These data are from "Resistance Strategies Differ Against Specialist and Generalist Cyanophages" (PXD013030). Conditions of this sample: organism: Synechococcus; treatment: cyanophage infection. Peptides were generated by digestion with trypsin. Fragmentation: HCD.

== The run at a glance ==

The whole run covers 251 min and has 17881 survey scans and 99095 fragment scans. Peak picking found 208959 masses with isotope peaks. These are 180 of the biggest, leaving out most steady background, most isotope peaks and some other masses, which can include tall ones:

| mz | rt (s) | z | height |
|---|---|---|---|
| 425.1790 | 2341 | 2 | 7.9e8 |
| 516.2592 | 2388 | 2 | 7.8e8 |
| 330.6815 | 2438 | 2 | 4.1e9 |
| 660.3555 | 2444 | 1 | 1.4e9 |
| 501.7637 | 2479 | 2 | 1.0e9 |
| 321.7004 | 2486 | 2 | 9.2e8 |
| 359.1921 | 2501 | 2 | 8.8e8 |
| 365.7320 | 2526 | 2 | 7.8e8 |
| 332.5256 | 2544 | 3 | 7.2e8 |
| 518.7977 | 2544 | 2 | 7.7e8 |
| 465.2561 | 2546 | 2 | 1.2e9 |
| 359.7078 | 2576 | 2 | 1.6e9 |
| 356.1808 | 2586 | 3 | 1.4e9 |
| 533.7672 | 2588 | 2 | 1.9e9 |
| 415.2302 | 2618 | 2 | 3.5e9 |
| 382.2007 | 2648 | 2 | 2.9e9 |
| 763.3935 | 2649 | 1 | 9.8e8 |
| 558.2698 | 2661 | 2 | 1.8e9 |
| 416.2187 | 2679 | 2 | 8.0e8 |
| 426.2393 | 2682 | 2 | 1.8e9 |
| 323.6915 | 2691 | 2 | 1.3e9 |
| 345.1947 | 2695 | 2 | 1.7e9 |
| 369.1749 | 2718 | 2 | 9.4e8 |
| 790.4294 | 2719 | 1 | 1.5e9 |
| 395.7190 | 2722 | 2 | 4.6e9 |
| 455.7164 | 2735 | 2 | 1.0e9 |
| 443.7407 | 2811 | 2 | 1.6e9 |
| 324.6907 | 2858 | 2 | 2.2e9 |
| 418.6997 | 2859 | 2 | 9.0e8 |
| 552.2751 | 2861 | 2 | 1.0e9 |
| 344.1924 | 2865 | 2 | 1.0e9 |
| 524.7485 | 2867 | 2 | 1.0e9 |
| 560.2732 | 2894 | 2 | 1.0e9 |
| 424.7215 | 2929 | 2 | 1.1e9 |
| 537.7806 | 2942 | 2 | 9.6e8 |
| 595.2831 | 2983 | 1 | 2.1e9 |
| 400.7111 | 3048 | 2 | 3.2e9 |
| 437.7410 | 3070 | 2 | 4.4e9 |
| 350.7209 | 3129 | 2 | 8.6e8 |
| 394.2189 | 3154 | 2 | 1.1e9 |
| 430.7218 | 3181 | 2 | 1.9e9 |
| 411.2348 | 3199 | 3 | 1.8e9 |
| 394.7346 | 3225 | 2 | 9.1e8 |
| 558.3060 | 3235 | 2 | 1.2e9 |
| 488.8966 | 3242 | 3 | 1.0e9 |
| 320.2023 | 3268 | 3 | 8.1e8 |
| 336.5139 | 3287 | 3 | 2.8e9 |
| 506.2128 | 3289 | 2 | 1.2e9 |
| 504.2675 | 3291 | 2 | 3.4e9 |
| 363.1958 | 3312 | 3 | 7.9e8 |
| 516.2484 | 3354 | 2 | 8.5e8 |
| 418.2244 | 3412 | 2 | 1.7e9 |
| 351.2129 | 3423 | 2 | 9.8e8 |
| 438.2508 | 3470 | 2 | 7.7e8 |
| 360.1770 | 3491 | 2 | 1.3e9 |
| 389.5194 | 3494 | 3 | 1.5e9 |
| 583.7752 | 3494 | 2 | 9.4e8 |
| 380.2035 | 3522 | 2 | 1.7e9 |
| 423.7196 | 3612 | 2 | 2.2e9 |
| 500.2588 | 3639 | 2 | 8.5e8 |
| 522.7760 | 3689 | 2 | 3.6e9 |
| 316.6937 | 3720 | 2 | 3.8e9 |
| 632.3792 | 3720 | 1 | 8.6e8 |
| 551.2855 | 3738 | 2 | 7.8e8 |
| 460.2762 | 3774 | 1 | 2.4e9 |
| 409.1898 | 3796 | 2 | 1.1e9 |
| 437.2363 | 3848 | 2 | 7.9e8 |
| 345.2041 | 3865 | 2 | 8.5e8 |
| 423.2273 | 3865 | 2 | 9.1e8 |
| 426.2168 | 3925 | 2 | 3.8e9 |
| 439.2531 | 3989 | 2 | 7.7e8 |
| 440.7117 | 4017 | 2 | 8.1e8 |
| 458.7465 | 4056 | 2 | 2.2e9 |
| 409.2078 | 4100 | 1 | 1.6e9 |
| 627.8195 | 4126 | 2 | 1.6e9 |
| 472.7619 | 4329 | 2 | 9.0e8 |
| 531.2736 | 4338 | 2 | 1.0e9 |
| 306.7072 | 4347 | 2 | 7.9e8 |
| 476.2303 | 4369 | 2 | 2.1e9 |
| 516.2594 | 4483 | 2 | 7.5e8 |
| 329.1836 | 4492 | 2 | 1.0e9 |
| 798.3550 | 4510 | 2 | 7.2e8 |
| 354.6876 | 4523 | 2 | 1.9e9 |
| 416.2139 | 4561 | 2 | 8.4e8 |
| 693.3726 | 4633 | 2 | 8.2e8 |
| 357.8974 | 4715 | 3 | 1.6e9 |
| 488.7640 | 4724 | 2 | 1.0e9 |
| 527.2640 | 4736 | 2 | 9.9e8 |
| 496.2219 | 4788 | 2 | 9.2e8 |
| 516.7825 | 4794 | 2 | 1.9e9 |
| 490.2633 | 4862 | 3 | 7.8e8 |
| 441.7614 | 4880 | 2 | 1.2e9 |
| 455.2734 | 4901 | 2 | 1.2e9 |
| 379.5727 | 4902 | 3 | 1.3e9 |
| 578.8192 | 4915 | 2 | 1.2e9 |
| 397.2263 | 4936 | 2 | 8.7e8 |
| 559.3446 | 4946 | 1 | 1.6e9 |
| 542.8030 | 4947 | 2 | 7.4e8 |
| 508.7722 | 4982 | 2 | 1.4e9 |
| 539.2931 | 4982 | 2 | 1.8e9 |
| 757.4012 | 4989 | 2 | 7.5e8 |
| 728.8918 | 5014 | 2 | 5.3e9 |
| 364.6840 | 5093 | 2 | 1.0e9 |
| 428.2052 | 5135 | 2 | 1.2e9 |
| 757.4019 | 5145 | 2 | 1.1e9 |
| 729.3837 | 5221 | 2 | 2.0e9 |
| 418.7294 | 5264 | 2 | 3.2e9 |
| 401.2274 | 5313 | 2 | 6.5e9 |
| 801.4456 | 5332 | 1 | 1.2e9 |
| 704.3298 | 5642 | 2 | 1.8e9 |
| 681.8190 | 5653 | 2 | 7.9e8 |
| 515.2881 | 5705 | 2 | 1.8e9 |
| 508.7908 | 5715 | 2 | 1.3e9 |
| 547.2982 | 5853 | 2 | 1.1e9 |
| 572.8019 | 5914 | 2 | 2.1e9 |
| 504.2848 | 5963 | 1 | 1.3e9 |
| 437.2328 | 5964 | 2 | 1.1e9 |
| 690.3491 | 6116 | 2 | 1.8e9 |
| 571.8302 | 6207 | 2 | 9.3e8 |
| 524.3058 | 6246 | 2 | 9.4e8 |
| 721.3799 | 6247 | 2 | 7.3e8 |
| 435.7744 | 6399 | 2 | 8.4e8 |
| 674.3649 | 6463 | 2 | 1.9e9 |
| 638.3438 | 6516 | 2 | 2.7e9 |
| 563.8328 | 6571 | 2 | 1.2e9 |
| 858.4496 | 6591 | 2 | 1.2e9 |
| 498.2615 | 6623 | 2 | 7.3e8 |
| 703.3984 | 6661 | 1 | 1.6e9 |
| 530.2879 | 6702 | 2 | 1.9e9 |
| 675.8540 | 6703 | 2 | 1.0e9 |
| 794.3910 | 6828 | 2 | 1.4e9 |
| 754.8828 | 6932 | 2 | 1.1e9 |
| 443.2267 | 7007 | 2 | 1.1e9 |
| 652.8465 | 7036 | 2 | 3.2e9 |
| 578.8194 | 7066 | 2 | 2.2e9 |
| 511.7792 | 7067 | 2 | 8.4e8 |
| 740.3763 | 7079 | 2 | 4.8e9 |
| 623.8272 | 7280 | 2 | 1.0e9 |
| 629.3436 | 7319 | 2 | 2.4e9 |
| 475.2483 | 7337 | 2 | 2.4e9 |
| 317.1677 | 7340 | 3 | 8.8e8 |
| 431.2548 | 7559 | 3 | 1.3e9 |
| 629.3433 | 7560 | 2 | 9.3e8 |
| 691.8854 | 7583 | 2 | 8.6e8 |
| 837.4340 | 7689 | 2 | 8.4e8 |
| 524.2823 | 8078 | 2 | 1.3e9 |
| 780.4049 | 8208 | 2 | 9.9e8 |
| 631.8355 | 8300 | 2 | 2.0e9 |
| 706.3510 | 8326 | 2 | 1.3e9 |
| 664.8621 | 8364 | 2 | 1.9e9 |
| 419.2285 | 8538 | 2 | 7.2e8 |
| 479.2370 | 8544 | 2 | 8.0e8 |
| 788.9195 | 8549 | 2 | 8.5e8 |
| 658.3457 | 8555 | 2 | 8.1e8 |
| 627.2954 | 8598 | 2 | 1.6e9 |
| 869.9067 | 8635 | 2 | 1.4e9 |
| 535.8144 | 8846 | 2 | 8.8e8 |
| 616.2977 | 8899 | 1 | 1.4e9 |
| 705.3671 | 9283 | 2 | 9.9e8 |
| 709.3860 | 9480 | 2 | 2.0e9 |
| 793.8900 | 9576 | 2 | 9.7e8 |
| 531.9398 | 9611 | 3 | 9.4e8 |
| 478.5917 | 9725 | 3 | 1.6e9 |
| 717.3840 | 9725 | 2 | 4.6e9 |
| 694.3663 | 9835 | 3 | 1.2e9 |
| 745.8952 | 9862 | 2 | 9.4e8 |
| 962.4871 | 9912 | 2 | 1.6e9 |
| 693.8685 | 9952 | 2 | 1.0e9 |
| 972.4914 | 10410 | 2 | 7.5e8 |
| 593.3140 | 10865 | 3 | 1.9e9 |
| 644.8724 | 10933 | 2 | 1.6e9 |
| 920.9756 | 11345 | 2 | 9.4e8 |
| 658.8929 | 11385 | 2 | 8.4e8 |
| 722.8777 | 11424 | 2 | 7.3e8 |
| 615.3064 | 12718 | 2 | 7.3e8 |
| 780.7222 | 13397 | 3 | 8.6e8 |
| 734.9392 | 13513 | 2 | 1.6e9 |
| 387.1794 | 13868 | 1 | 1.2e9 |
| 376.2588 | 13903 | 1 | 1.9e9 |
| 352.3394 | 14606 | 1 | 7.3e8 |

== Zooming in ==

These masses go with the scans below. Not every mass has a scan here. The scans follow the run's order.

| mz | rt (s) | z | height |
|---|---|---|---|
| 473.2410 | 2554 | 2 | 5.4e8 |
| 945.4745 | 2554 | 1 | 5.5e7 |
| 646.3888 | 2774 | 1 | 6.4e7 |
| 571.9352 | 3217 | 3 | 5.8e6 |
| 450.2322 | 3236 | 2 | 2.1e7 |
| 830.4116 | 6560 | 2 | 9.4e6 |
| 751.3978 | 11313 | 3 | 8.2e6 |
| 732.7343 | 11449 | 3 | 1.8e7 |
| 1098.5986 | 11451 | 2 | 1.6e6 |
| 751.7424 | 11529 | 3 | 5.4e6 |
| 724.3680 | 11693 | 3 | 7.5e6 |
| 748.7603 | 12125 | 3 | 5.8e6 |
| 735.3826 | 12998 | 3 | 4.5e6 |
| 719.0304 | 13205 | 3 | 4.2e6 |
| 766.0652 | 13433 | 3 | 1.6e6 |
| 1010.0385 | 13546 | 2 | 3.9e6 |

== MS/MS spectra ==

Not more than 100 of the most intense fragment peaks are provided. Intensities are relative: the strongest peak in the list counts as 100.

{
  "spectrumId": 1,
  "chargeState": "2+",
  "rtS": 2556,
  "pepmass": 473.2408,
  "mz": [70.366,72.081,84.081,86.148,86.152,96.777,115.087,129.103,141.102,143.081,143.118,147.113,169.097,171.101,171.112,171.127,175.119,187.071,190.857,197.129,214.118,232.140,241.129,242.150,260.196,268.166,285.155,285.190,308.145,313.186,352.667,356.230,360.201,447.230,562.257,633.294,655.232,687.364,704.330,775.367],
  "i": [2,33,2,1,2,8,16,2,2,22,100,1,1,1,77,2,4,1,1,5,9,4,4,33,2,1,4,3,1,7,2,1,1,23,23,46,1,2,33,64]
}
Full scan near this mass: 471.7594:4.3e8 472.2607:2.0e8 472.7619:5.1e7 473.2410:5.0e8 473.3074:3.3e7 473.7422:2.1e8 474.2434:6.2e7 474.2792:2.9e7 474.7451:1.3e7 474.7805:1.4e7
Proposed peptide: AVAAADSQGR (0.99)
Marked peaks: 175.119 = y(1); 232.140 = y(2); 360.201 = y(3); 447.230 = y(4); 562.257 = y(5); 633.294 = y(6); 704.330 = y(7); 352.667 = y(7)^2+; 775.367 = y(8); 171.112 = b(2); 242.150 = b(3); 313.186 = b(4); 308.145 = y(6)-H2O^2+; 143.118 = a(2); 285.190 = a(4); 115.087 = internal AA-CO; 143.081 = internal AA; 187.071 = internal AD; 214.118 = internal AAA; 72.081 = V immonium

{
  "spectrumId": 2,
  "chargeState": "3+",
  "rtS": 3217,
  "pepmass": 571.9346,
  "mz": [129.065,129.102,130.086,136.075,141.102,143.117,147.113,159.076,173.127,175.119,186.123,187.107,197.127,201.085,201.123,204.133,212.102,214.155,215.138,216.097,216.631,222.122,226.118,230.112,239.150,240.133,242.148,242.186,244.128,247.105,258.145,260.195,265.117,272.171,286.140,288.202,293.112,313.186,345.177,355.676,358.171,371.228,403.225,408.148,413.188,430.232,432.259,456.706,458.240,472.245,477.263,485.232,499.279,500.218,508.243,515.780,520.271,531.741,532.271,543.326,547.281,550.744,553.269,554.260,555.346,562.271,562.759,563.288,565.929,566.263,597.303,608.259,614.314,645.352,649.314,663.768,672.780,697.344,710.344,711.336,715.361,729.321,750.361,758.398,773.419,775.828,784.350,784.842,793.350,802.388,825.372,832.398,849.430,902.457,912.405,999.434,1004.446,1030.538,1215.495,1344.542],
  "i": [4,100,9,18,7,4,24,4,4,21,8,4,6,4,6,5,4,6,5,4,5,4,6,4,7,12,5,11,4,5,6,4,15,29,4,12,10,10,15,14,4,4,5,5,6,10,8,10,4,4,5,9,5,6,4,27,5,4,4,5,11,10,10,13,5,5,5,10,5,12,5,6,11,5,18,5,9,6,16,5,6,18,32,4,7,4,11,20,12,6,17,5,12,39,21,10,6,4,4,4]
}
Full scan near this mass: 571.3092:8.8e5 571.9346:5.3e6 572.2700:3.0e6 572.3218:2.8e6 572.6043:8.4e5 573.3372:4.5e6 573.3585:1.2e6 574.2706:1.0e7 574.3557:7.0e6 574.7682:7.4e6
Proposed peptide: RELDATDSDYDREK via the M+1 peak (0.80)
Marked peaks: 147.113 = y(1); 432.259 = y(3); 216.631 = y(3)^2+; 547.281 = y(4); 710.344 = y(5); 355.676 = y(5)^2+; 825.372 = y(6); 413.188 = y(6)^2+; 912.405 = y(7); 456.706 = y(7)^2+; 129.102 = y(1)-H2O; 130.086 = y(1)-NH3; 258.145 = y(2)-H2O; 784.350 = b(7)-NH3; 136.075 = Y immonium

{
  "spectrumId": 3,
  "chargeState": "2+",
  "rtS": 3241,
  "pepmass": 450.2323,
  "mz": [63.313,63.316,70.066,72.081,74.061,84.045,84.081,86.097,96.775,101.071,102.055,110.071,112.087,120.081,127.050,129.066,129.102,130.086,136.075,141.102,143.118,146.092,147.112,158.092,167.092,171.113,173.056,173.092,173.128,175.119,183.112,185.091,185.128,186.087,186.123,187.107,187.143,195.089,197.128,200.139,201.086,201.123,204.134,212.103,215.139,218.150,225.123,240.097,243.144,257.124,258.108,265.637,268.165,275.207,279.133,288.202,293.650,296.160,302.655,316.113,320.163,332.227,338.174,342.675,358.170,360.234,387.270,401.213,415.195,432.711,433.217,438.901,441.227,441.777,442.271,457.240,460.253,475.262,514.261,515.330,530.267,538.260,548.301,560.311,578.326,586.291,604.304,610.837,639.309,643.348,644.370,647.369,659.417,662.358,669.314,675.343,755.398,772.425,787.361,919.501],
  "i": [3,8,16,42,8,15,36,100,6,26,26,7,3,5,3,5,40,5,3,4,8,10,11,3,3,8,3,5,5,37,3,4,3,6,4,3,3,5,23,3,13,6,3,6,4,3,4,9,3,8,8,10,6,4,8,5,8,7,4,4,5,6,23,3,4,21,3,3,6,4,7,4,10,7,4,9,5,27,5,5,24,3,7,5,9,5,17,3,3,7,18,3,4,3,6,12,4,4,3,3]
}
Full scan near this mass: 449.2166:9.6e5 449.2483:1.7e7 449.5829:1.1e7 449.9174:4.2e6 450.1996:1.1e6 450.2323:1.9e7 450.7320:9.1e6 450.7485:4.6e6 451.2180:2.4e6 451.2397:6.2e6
Proposed peptide: [Carbamidomethyl]-AGALEPER (0.45)
Marked peaks: 175.119 = y(1); 401.213 = y(3); 530.267 = y(4); 265.637 = y(4)^2+; 643.348 = y(5); 129.066 = b(1); 186.087 = b(2); 257.124 = b(3); 101.071 = a(1); 158.092 = a(2); 441.227 = p-H2O^2+; 70.066 = P immonium; 84.045 = E-H2O immonium; 86.097 = L/I immonium; 102.055 = E immonium; 112.087 = R-NH3 immonium

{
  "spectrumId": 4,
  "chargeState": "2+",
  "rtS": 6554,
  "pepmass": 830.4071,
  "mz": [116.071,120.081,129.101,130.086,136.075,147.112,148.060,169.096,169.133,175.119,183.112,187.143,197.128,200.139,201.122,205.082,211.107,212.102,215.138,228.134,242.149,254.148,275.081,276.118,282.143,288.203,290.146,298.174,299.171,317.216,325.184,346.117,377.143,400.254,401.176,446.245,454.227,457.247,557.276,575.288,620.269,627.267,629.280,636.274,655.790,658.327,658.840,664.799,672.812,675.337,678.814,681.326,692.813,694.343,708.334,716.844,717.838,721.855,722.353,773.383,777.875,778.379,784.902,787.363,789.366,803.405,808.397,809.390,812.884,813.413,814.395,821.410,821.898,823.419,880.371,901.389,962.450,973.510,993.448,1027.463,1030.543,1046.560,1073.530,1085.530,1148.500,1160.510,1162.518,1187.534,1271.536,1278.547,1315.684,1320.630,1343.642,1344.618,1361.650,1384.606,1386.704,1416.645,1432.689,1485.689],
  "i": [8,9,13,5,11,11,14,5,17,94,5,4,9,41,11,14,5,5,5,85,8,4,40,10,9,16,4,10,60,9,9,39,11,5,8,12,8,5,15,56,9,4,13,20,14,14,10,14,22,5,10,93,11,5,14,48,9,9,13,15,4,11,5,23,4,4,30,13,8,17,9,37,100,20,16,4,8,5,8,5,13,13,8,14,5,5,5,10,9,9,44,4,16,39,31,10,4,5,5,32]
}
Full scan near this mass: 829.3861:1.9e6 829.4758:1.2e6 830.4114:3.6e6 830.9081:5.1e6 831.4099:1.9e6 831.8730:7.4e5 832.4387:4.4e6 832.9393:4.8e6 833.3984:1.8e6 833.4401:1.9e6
Proposed peptide: NLAPVTTC[Carbamidomethyl]LDERDR (0.99)
Marked peaks: 175.119 = y(1); 290.146 = y(2); 446.245 = y(3); 575.288 = y(4); 803.405 = y(6); 1361.650 = y(11); 681.326 = y(11)^2+; 1432.689 = y(12); 716.844 = y(12)^2+; 773.383 = y(13)^2+; 228.134 = b(2); 299.171 = b(3); 1085.530 = b(10); 1485.689 = b(13); 557.276 = y(4)-H2O; 1148.500 = y(9)-NH3; 1343.642 = y(11)-H2O; 1344.618 = y(11)-NH3; 672.812 = y(11)-NH3^2+; 708.334 = y(12)-NH3^2+; 211.107 = b(2)-NH3; 282.143 = b(3)-NH3; 200.139 = a(2); 821.410 = p-H2O^2+; 821.898 = p-NH3^2+; 169.096 = internal AP; 169.133 = internal PV-CO; 183.112 = internal VT-H2O; 197.128 = internal PV; 201.122 = internal VT; 298.174 = internal PVT; 401.176 = internal DER

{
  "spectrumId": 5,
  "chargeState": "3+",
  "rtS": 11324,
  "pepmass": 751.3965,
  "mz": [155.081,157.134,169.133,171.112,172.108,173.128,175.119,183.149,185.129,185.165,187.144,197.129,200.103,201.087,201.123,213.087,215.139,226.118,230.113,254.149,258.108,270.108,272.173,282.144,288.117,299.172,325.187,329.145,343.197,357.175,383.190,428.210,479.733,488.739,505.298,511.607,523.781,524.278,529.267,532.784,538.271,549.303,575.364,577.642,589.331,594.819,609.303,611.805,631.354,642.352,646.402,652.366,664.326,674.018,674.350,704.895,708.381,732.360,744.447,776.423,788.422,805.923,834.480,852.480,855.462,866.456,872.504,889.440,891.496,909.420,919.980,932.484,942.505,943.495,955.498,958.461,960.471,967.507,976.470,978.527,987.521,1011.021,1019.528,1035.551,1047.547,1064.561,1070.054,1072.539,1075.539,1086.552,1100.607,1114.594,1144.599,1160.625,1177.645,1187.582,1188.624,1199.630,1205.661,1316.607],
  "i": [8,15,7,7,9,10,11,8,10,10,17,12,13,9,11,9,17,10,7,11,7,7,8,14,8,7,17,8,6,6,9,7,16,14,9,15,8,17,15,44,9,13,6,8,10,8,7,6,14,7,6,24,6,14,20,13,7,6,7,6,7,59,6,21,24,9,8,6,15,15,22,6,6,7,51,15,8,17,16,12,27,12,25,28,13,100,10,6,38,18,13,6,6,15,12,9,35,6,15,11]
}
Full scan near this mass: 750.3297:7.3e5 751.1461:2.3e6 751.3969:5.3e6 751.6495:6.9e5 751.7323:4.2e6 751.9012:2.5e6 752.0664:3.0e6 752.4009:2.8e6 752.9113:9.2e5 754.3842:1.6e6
Proposed peptide: no reliable match

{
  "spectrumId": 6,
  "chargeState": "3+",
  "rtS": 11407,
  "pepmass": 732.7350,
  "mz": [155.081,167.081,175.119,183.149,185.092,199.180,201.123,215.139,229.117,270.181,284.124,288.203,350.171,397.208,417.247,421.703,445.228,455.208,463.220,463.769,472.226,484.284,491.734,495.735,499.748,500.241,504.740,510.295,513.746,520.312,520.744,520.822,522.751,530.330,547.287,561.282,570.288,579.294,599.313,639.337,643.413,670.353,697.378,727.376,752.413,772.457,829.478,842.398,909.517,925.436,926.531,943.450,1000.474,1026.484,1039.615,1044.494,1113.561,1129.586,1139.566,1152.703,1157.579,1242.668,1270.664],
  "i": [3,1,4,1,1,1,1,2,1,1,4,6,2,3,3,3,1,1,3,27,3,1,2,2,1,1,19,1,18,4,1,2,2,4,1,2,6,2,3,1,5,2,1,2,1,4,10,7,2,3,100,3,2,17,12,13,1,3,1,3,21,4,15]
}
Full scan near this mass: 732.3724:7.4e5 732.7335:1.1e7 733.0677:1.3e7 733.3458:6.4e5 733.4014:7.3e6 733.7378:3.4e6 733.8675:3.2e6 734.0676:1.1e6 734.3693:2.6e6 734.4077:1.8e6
Proposed peptide: VRVEDAGDTTLLPGELIELR (0.99)
Marked peaks: 175.119 = y(1); 288.203 = y(2); 417.247 = y(3); 530.330 = y(4); 643.413 = y(5); 772.457 = y(6); 829.478 = y(7); 926.531 = y(8); 463.769 = y(8)^2+; 1039.615 = y(9); 520.312 = y(9)^2+; 1152.703 = y(10); 484.284 = b(4); 599.313 = b(5); 670.353 = b(6); 727.376 = b(7); 842.398 = b(8); 421.703 = b(8)^2+; 943.450 = b(9); 472.226 = b(9)^2+; 1044.494 = b(10); 522.751 = b(10)^2+; 1157.579 = b(11); 579.294 = b(11)^2+; 1270.664 = b(12); 925.436 = b(9)-H2O; 463.220 = b(9)-H2O^2+; 1026.484 = b(10)-H2O; 513.746 = b(10)-H2O^2+; 1139.566 = b(11)-H2O; 570.288 = b(11)-H2O^2+; 1129.586 = a(11); 1242.668 = a(12); 155.081 = internal PG; 201.123 = internal VE-CO; 215.139 = internal TL; 229.117 = internal VE; 284.124 = internal PGE; 397.208 = internal LPGE; 510.295 = internal PGELI; 639.337 = internal PGELIE

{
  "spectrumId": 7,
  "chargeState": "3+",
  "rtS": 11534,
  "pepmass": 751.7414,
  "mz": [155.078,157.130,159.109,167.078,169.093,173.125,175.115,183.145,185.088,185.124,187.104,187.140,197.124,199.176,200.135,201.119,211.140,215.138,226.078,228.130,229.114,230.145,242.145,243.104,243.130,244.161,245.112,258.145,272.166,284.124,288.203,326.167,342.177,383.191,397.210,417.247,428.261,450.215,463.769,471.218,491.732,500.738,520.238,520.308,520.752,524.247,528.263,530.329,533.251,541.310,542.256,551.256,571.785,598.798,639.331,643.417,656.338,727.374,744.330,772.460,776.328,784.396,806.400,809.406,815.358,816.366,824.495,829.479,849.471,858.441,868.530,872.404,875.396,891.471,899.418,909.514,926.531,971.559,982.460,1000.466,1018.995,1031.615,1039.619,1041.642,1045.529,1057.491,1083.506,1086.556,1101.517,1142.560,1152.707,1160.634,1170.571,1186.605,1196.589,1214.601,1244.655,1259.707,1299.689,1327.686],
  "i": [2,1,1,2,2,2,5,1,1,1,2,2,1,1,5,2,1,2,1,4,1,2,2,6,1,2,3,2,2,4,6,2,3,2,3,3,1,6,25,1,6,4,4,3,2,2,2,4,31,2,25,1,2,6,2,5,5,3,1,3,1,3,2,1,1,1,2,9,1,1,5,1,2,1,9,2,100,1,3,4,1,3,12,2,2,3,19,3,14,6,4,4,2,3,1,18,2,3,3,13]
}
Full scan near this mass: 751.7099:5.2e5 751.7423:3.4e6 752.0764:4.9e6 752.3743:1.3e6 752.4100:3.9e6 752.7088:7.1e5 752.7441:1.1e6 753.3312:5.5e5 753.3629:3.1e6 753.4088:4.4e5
Proposed peptide: [Carbamidomethyl]-VRVEDAGDTTLLPGELIELR (0.45); VRVE[Carbamidomethyl]DAGDTTLLPGELIELR (0.15)
The peaks do not settle the modification site.
Marked peaks (first sequence): 288.203 = y(2); 417.247 = y(3); 530.329 = y(4); 643.417 = y(5); 772.460 = y(6); 829.479 = y(7); 926.531 = y(8); 463.769 = y(8)^2+; 1039.619 = y(9); 520.308 = y(9)^2+; 1152.707 = y(10); 541.310 = b(4); 656.338 = b(5); 727.374 = b(6); 784.396 = b(7); 899.418 = b(8); 450.215 = b(8)^2+; 1000.466 = b(9); 500.738 = b(9)^2+; 1101.517 = b(10); 551.256 = b(10)^2+; 1214.601 = b(11); 1327.686 = b(12); 909.514 = y(8)-NH3; 982.460 = b(9)-H2O; 491.732 = b(9)-H2O^2+; 1083.506 = b(10)-H2O; 542.256 = b(10)-H2O^2+; 1196.589 = b(11)-H2O; 598.798 = b(11)-H2O^2+; 1186.605 = a(11); 1299.689 = a(12); 215.138 = internal TL; 284.124 = internal PGE; 397.210 = internal LPGE; 639.331 = internal PGELIE

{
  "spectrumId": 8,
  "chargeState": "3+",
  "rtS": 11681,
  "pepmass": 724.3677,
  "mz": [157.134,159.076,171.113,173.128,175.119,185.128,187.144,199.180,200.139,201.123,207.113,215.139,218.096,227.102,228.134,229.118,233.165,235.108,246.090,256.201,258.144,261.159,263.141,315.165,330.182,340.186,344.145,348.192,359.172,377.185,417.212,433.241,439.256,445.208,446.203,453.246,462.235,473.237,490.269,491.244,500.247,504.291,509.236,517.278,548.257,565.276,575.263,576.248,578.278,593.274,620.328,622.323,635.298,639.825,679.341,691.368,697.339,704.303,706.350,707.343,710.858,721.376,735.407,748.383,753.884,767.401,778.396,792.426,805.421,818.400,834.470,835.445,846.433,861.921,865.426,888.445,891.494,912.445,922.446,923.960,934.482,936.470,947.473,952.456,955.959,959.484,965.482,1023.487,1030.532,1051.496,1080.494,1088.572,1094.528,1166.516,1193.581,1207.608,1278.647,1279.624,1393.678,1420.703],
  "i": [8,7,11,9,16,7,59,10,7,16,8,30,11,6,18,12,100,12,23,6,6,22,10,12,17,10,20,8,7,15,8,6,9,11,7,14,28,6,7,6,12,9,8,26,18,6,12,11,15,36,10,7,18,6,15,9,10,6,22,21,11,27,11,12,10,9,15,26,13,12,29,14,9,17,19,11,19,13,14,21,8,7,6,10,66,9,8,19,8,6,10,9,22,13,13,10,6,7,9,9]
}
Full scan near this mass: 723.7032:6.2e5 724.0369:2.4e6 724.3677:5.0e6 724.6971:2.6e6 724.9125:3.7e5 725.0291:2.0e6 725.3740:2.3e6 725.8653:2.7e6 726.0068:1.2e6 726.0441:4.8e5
Proposed peptide: FISTSEIDALAAM[Oxidation]VSDSNKR (0.90)
Marked peaks: 175.119 = y(1); 504.291 = y(4); 706.350 = y(6); 805.421 = y(7); 952.456 = y(8); 1023.487 = y(9); 1094.528 = y(10); 1207.608 = y(11); 1278.647 = y(12); 639.825 = y(12)^2+; 1393.678 = y(13); 697.339 = y(13)^2+; 753.884 = y(14)^2+; 818.400 = y(15)^2+; 861.921 = y(16)^2+; 912.445 = y(17)^2+; 955.959 = y(18)^2+; 261.159 = b(2); 348.192 = b(3); 778.396 = b(7); 959.484 = y(9)-CH4SO; 1030.532 = y(10)-CH4SO; 923.960 = y(18)-CH4SO^2+; 330.182 = b(3)-H2O; 233.165 = a(2)

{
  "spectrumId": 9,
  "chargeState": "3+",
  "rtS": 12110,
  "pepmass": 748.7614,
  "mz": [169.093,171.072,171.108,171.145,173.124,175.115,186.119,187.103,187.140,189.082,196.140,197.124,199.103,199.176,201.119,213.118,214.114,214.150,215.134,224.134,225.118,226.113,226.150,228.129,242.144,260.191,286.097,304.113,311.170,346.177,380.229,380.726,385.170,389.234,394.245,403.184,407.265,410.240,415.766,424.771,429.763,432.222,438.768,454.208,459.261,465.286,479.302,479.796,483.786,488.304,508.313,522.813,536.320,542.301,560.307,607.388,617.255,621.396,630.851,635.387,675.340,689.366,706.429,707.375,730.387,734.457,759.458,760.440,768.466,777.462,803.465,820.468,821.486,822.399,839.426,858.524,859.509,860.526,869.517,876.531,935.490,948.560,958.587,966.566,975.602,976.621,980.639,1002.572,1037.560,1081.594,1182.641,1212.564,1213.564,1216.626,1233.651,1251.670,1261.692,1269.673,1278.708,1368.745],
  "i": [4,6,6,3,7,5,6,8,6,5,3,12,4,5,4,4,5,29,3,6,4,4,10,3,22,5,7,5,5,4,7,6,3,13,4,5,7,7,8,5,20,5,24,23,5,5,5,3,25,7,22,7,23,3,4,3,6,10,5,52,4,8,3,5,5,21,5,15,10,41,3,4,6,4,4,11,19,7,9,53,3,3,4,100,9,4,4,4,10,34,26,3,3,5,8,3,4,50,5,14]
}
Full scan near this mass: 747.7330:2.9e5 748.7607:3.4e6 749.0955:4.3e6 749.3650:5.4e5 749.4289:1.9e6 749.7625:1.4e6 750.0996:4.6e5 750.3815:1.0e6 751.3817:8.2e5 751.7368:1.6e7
Proposed peptide: QLPKPAAAVVSTDPTFITFLK (0.99)
Marked peaks: 407.265 = y(3); 508.313 = y(4); 621.396 = y(5); 768.466 = y(6); 869.517 = y(7); 966.566 = y(8); 483.786 = y(8)^2+; 1081.594 = y(9); 1182.641 = y(10); 1269.673 = y(11); 1368.745 = y(12); 635.387 = b(6); 706.429 = b(7); 777.462 = b(8); 389.234 = b(8)^2+; 876.531 = b(9); 438.768 = b(9)^2+; 975.602 = b(10); 488.304 = b(10)^2+; 1278.708 = b(13); 948.560 = y(8)-H2O; 1251.670 = y(11)-H2O; 759.458 = b(8)-H2O; 760.440 = b(8)-NH3; 380.229 = b(8)-H2O^2+; 380.726 = b(8)-NH3^2+; 858.524 = b(9)-H2O; 859.509 = b(9)-NH3; 429.763 = b(9)-H2O^2+; 479.302 = b(10)-H2O^2+; 522.813 = b(11)-H2O^2+; 630.851 = b(13)-H2O^2+; 730.387 = b(15)-NH3^2+; 607.388 = a(6); 304.113 = internal STD; 311.170 = internal PAAA; 346.177 = internal PTF; 394.245 = internal PKPA; 403.184 = internal VSTD; 410.240 = internal PAAAV; 459.261 = internal PTFI; 465.286 = internal PKPAA; 536.320 = internal PKPAAA; 560.307 = internal PTFIT; 707.375 = internal PTFITF

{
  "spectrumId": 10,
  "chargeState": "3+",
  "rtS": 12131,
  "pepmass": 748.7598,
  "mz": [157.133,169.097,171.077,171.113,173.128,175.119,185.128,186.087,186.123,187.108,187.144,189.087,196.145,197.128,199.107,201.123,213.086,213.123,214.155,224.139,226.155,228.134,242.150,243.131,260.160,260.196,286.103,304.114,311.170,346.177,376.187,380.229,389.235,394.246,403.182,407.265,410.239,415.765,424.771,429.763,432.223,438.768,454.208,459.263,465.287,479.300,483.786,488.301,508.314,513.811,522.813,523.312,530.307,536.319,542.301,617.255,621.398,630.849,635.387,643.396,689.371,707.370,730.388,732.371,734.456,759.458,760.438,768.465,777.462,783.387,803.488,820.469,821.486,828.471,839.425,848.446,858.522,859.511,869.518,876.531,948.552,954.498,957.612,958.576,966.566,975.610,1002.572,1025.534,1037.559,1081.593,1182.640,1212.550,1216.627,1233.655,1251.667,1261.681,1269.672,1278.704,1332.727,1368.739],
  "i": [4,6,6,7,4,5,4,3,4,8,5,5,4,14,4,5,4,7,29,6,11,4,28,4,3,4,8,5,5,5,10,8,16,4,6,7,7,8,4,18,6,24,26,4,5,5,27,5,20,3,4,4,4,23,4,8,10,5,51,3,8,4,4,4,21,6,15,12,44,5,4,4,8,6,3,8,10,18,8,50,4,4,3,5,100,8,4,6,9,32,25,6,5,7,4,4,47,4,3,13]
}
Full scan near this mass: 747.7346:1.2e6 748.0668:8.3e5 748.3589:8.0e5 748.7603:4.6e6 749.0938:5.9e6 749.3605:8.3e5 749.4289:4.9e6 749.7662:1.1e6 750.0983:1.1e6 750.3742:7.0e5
The same precursor as scan 9 and at about the same time. Shared peaks include scan 9's y(6), y(7), y(8), y(8)^2+, y(9), y(10), y(11) and y(12).
Proposed peptide: QLPKPAAAVVSTDPTFITFLK (0.99)
Marked peaks: 260.196 = y(2); 407.265 = y(3); 508.314 = y(4); 621.398 = y(5); 768.465 = y(6); 869.518 = y(7); 966.566 = y(8); 483.786 = y(8)^2+; 1081.593 = y(9); 1182.640 = y(10); 1269.672 = y(11); 1368.739 = y(12); 242.150 = b(2); 635.387 = b(6); 777.462 = b(8); 389.235 = b(8)^2+; 876.531 = b(9); 438.768 = b(9)^2+; 488.301 = b(10)^2+; 1278.704 = b(13); 948.552 = y(8)-H2O; 1251.667 = y(11)-H2O; 224.139 = b(2)-H2O; 759.458 = b(8)-H2O; 760.438 = b(8)-NH3; 380.229 = b(8)-H2O^2+; 858.522 = b(9)-H2O; 859.511 = b(9)-NH3; 429.763 = b(9)-H2O^2+; 958.576 = b(10)-NH3; 479.300 = b(10)-H2O^2+; 522.813 = b(11)-H2O^2+; 1261.681 = b(13)-NH3; 630.849 = b(13)-H2O^2+; 730.388 = b(15)-NH3^2+; 214.155 = a(2); 169.097 = internal PA; 171.077 = internal ST-H2O; 171.113 = internal AV; 187.108 = internal VS; 189.087 = internal ST; 199.107 = internal PT; 213.086 = internal DP; 226.155 = internal PK; 286.103 = internal STD-H2O; 304.114 = internal STD; 311.170 = internal PAAA; 346.177 = internal PTF; 394.246 = internal PKPA; 403.182 = internal VSTD; 410.239 = internal PAAAV; 459.263 = internal PTFI; 536.319 = internal PKPAAA; 523.312 = b(11)-H2O^2+ M+1

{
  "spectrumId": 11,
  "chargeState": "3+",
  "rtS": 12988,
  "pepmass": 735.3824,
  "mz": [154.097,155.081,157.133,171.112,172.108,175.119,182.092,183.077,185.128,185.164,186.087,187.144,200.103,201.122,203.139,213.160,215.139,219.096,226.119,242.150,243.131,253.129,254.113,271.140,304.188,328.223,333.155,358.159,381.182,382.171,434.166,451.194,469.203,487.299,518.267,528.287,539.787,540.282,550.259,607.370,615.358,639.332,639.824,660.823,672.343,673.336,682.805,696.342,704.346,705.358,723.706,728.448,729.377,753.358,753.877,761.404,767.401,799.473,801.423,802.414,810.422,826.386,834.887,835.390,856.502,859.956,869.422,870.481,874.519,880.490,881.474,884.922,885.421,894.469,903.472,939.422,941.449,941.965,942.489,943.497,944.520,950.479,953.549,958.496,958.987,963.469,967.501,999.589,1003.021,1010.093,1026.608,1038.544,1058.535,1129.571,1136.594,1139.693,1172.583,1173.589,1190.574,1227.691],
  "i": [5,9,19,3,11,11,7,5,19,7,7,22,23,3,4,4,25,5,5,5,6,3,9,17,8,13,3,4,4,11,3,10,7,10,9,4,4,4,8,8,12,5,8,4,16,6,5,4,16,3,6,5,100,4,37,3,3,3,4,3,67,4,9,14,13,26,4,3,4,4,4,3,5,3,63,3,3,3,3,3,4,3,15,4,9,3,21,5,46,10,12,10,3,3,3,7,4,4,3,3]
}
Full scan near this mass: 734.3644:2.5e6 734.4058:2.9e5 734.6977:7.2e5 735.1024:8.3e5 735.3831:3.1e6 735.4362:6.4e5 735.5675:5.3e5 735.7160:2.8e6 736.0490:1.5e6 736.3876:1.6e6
Proposed peptide: QAAQSVIVEAEQEVDRLYR (0.99)
Marked peaks: 175.119 = y(1); 607.370 = y(4); 304.188 = y(4)^2+; 539.787 = y(8)^2+; 639.824 = y(10)^2+; 704.346 = y(11)^2+; 753.877 = y(12)^2+; 810.422 = y(13)^2+; 859.956 = y(14)^2+; 903.472 = y(15)^2+; 967.501 = y(16)^2+; 1003.021 = y(17)^2+; 1038.544 = y(18)^2+; 200.103 = b(2); 271.140 = b(3); 1190.574 = y(9)-NH3; 801.423 = y(13)-H2O^2+; 894.469 = y(15)-H2O^2+; 958.496 = y(16)-H2O^2+; 958.987 = y(16)-NH3^2+; 182.092 = b(2)-H2O; 183.077 = b(2)-NH3; 253.129 = b(3)-H2O; 254.113 = b(3)-NH3; 382.171 = b(4)-NH3; 469.203 = b(5)-NH3; 172.108 = a(2); 729.377 = p-H2O^3+; 185.164 = internal VI-CO; 213.160 = internal VI

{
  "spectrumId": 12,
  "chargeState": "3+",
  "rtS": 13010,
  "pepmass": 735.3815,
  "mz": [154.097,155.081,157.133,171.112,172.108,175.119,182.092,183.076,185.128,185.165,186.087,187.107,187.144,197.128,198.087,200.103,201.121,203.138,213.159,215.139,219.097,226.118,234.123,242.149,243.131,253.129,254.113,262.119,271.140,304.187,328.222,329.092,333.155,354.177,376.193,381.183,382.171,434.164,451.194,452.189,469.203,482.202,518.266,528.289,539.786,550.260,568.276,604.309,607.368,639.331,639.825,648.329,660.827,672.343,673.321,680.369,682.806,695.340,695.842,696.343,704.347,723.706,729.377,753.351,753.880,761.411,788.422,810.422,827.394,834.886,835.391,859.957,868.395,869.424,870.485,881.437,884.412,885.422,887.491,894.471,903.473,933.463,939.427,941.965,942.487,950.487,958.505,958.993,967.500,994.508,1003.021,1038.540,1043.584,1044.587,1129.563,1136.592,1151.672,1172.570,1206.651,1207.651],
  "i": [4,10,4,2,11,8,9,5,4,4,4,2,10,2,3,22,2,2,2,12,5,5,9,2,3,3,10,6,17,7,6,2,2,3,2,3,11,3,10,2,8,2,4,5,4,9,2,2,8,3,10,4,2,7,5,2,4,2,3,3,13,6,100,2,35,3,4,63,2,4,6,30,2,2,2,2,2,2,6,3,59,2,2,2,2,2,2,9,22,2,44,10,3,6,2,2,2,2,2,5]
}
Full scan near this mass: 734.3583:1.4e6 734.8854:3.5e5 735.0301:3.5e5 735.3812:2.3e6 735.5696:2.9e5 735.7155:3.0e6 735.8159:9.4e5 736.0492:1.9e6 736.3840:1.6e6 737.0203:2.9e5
The same precursor as scan 11 and at about the same time. The peaks in common include scan 11's y(11)^2+, y(12)^2+, y(13)^2+, y(14)^2+, y(15)^2+, y(16)^2+, y(17)^2+ and y(18)^2+.
Proposed peptide: QAAQSVIVEAEQEVDRLYR (0.99)
Marked peaks: 175.119 = y(1); 607.368 = y(4); 304.187 = y(4)^2+; 539.786 = y(8)^2+; 604.309 = y(9)^2+; 639.825 = y(10)^2+; 704.347 = y(11)^2+; 753.880 = y(12)^2+; 810.422 = y(13)^2+; 859.957 = y(14)^2+; 903.473 = y(15)^2+; 967.500 = y(16)^2+; 1003.021 = y(17)^2+; 1038.540 = y(18)^2+; 200.103 = b(2); 271.140 = b(3); 695.340 = y(11)-H2O^2+; 894.471 = y(15)-H2O^2+; 958.505 = y(16)-H2O^2+; 958.993 = y(16)-NH3^2+; 994.508 = y(17)-NH3^2+; 182.092 = b(2)-H2O; 183.076 = b(2)-NH3; 253.129 = b(3)-H2O; 254.113 = b(3)-NH3; 381.183 = b(4)-H2O; 382.171 = b(4)-NH3; 469.203 = b(5)-NH3; 568.276 = b(6)-NH3; 680.369 = b(7)-H2O; 172.108 = a(2); 729.377 = p-H2O^3+; 185.165 = internal VI-CO; 187.107 = internal SV; 213.159 = internal VI; 695.842 = y(11)-H2O^2+ M+1; 696.343 = y(11)-H2O^2+ M+2

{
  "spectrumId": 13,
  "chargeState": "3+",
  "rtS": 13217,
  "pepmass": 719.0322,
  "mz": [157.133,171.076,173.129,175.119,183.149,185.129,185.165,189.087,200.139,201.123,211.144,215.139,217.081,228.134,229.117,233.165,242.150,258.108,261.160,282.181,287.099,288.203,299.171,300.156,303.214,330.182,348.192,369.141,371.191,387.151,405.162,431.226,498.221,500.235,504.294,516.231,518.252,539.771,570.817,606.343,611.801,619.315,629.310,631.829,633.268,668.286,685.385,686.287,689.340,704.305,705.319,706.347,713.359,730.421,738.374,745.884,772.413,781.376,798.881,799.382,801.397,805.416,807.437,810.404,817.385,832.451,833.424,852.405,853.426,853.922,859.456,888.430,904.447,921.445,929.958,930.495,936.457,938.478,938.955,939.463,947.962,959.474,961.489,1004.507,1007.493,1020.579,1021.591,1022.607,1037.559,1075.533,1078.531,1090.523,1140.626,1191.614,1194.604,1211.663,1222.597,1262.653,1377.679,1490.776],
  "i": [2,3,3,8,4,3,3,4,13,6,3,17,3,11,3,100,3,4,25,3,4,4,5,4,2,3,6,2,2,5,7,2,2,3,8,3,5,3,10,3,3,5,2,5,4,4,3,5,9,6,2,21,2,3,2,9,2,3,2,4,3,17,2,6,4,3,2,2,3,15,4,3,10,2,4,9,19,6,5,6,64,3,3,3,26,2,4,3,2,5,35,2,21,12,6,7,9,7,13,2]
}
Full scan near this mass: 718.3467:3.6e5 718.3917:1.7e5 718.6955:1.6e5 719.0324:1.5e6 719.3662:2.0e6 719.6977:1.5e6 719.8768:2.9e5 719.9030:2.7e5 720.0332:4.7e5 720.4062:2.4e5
Relative to scan 8, this peptide measures about 16.01 Da lighter. The peaks in common include scan 8's b(2), b(3), y(1), y(4), y(6) and y(7). Shifted by that mass: scan 8's y(8) to 936.457, y(9) to 1007.493, y(10) to 1078.531, y(11) to 1191.614, y(12) to 1262.653.
Proposed peptide: FISTSEIDALAAMVSDSNKR (0.90)
Marked peaks: 175.119 = y(1); 303.214 = y(2); 504.294 = y(4); 619.315 = y(5); 706.347 = y(6); 805.416 = y(7); 936.457 = y(8); 1007.493 = y(9); 1078.531 = y(10); 539.771 = y(10)^2+; 1191.614 = y(11); 1262.653 = y(12); 631.829 = y(12)^2+; 1377.679 = y(13); 689.340 = y(13)^2+; 1490.776 = y(14); 745.884 = y(14)^2+; 810.404 = y(15)^2+; 853.922 = y(16)^2+; 904.447 = y(17)^2+; 947.962 = y(18)^2+; 1004.507 = y(19)^2+; 261.160 = b(2); 348.192 = b(3); 801.397 = y(15)-H2O^2+; 938.955 = y(18)-H2O^2+; 330.182 = b(3)-H2O; 431.226 = b(4)-H2O; 233.165 = a(2); 713.359 = p-NH3^3+; 157.133 = internal AL-CO; 171.076 = internal ST-H2O; 173.129 = internal IS-CO; 185.129 = internal AL; 189.087 = internal ST; 201.123 = internal IS; 217.081 = internal SE; 229.117 = internal ID; 300.156 = internal IDA; 371.191 = internal DALA; 405.162 = internal STSE; 939.463 = y(18)-H2O^2+ M+1

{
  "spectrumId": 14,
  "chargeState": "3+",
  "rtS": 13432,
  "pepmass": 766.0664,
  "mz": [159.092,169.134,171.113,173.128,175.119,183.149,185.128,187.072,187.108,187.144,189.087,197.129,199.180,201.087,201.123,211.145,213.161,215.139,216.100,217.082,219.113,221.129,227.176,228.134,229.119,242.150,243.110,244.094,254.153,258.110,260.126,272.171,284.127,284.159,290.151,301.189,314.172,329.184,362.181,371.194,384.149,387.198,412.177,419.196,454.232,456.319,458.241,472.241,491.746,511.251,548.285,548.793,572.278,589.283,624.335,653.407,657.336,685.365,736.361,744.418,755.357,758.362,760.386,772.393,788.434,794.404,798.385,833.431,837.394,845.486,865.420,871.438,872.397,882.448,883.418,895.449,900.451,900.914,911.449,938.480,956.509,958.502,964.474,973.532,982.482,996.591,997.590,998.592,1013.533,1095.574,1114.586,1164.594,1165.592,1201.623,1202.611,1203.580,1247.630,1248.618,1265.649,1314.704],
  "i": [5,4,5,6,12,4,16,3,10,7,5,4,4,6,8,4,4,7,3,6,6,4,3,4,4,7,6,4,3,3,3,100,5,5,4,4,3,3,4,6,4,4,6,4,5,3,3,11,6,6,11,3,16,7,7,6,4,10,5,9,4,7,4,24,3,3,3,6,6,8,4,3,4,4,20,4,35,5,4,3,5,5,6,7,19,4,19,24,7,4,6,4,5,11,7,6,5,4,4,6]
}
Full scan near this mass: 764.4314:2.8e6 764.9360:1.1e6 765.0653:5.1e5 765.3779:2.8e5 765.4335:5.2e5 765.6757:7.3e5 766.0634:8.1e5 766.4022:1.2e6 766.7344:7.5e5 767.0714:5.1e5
Proposed peptide: LAADTPADQVLSTIQSLNADPR (0.99)
Marked peaks: 175.119 = y(1); 272.171 = y(2); 387.198 = y(3); 458.241 = y(4); 572.278 = y(5); 685.365 = y(6); 772.393 = y(7); 900.451 = y(8); 1013.533 = y(9); 1114.586 = y(10); 1201.623 = y(11); 1314.704 = y(12); 185.128 = b(2); 371.194 = b(4); 472.241 = b(5); 755.357 = b(8); 883.418 = b(9); 982.482 = b(10); 1095.574 = b(11); 882.448 = y(8)-H2O; 548.793 = y(10)-H2O^2+; 454.232 = b(5)-H2O; 964.474 = b(10)-H2O; 1164.594 = b(12)-H2O; 1265.649 = b(13)-H2O; 760.386 = p-NH3^3+; 173.128 = internal LS-CO; 187.072 = internal AD; 187.144 = internal TI-CO; 189.087 = internal ST; 197.129 = internal TI-H2O; 201.123 = internal LS; 213.161 = internal VL; 215.139 = internal TI; 216.100 = internal QS; 217.082 = internal DT; 228.134 = internal QV; 242.150 = internal IQ; 244.094 = internal DQ; 258.110 = internal AAD; 329.184 = internal IQS; 511.251 = internal PADQV; 624.335 = internal PADQVL

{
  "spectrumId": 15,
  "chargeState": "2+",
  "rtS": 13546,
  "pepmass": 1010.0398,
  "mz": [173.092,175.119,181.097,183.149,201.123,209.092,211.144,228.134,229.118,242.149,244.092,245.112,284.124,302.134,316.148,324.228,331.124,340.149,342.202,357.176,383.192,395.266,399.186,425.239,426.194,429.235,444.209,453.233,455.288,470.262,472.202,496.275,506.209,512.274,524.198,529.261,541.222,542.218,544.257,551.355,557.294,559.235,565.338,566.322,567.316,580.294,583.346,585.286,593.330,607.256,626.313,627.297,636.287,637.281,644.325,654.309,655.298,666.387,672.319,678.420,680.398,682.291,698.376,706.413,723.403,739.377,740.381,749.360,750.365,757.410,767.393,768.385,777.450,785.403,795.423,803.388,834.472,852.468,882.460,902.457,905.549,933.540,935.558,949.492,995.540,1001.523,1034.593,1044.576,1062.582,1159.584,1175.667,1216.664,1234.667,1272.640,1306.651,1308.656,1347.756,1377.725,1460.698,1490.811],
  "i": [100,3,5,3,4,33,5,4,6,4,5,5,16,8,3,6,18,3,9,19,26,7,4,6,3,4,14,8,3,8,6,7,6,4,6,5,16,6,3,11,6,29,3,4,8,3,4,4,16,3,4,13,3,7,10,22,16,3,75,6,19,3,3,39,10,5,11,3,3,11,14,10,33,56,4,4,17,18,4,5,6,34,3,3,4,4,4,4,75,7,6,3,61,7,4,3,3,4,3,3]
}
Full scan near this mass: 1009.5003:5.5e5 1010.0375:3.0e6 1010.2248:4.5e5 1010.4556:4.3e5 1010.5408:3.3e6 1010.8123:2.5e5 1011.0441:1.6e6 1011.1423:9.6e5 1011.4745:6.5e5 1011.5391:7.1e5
Proposed peptide: SDQLDLIPLGDPLIAGVEPG (0.99)
Marked peaks: 173.092 = y(2); 302.134 = y(3); 529.261 = y(6); 1234.667 = y(13); 1347.756 = y(14); 331.124 = b(3); 444.209 = b(4); 559.235 = b(5); 672.319 = b(6); 785.403 = b(7); 882.460 = b(8); 995.540 = b(9); 1377.725 = b(13); 1490.811 = b(14); 284.124 = y(3)-H2O; 383.192 = y(4)-H2O; 834.472 = y(9)-H2O; 949.492 = y(10)-H2O; 1216.664 = y(13)-H2O; 426.194 = b(4)-H2O; 541.222 = b(5)-H2O; 654.309 = b(6)-H2O; 655.298 = b(6)-NH3; 767.393 = b(7)-H2O; 644.325 = a(6); 757.410 = a(7); 1001.523 = p-NH3^2+; 183.149 = internal IP-CO; 201.123 = internal LD-CO; 211.144 = internal IP; 228.134 = internal AGV; 229.118 = internal LD; 242.149 = internal QL; 244.092 = internal DQ; 324.228 = internal LIP; 342.202 = internal LDL; 357.176 = internal DQL; 395.266 = internal PLIA; 455.288 = internal LDLI; 470.262 = internal QLDL; 472.202 = internal DQLD; 551.355 = internal PLIAGV; 593.330 = internal PLGDPL

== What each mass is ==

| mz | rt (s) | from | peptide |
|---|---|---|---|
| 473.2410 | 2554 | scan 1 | AVAAADSQGR |
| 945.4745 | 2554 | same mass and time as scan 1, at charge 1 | AVAAADSQGR |
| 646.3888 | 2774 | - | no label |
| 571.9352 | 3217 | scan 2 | RELDATDSDYDREK via the M+1 peak (uncertain) |
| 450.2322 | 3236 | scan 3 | [Carbamidomethyl]-AGALEPER (only a guess) |
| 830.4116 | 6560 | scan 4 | NLAPVTTC[Carbamidomethyl]LDERDR |
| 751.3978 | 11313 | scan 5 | no label |
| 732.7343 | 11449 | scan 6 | VRVEDAGDTTLLPGELIELR |
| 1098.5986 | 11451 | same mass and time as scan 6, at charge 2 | VRVEDAGDTTLLPGELIELR |
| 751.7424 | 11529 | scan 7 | [Carbamidomethyl]-VRVEDAGDTTLLPGELIELR (only a guess) |
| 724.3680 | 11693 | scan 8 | FISTSEIDALAAM[Oxidation]VSDSNKR |
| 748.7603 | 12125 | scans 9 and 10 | QLPKPAAAVVSTDPTFITFLK |
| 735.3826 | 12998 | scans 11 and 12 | QAAQSVIVEAEQEVDRLYR |
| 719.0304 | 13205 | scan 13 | FISTSEIDALAAMVSDSNKR |
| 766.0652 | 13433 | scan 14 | LAADTPADQVLSTIQSLNADPR |
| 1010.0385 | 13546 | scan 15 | SDQLDLIPLGDPLIAGVEPG |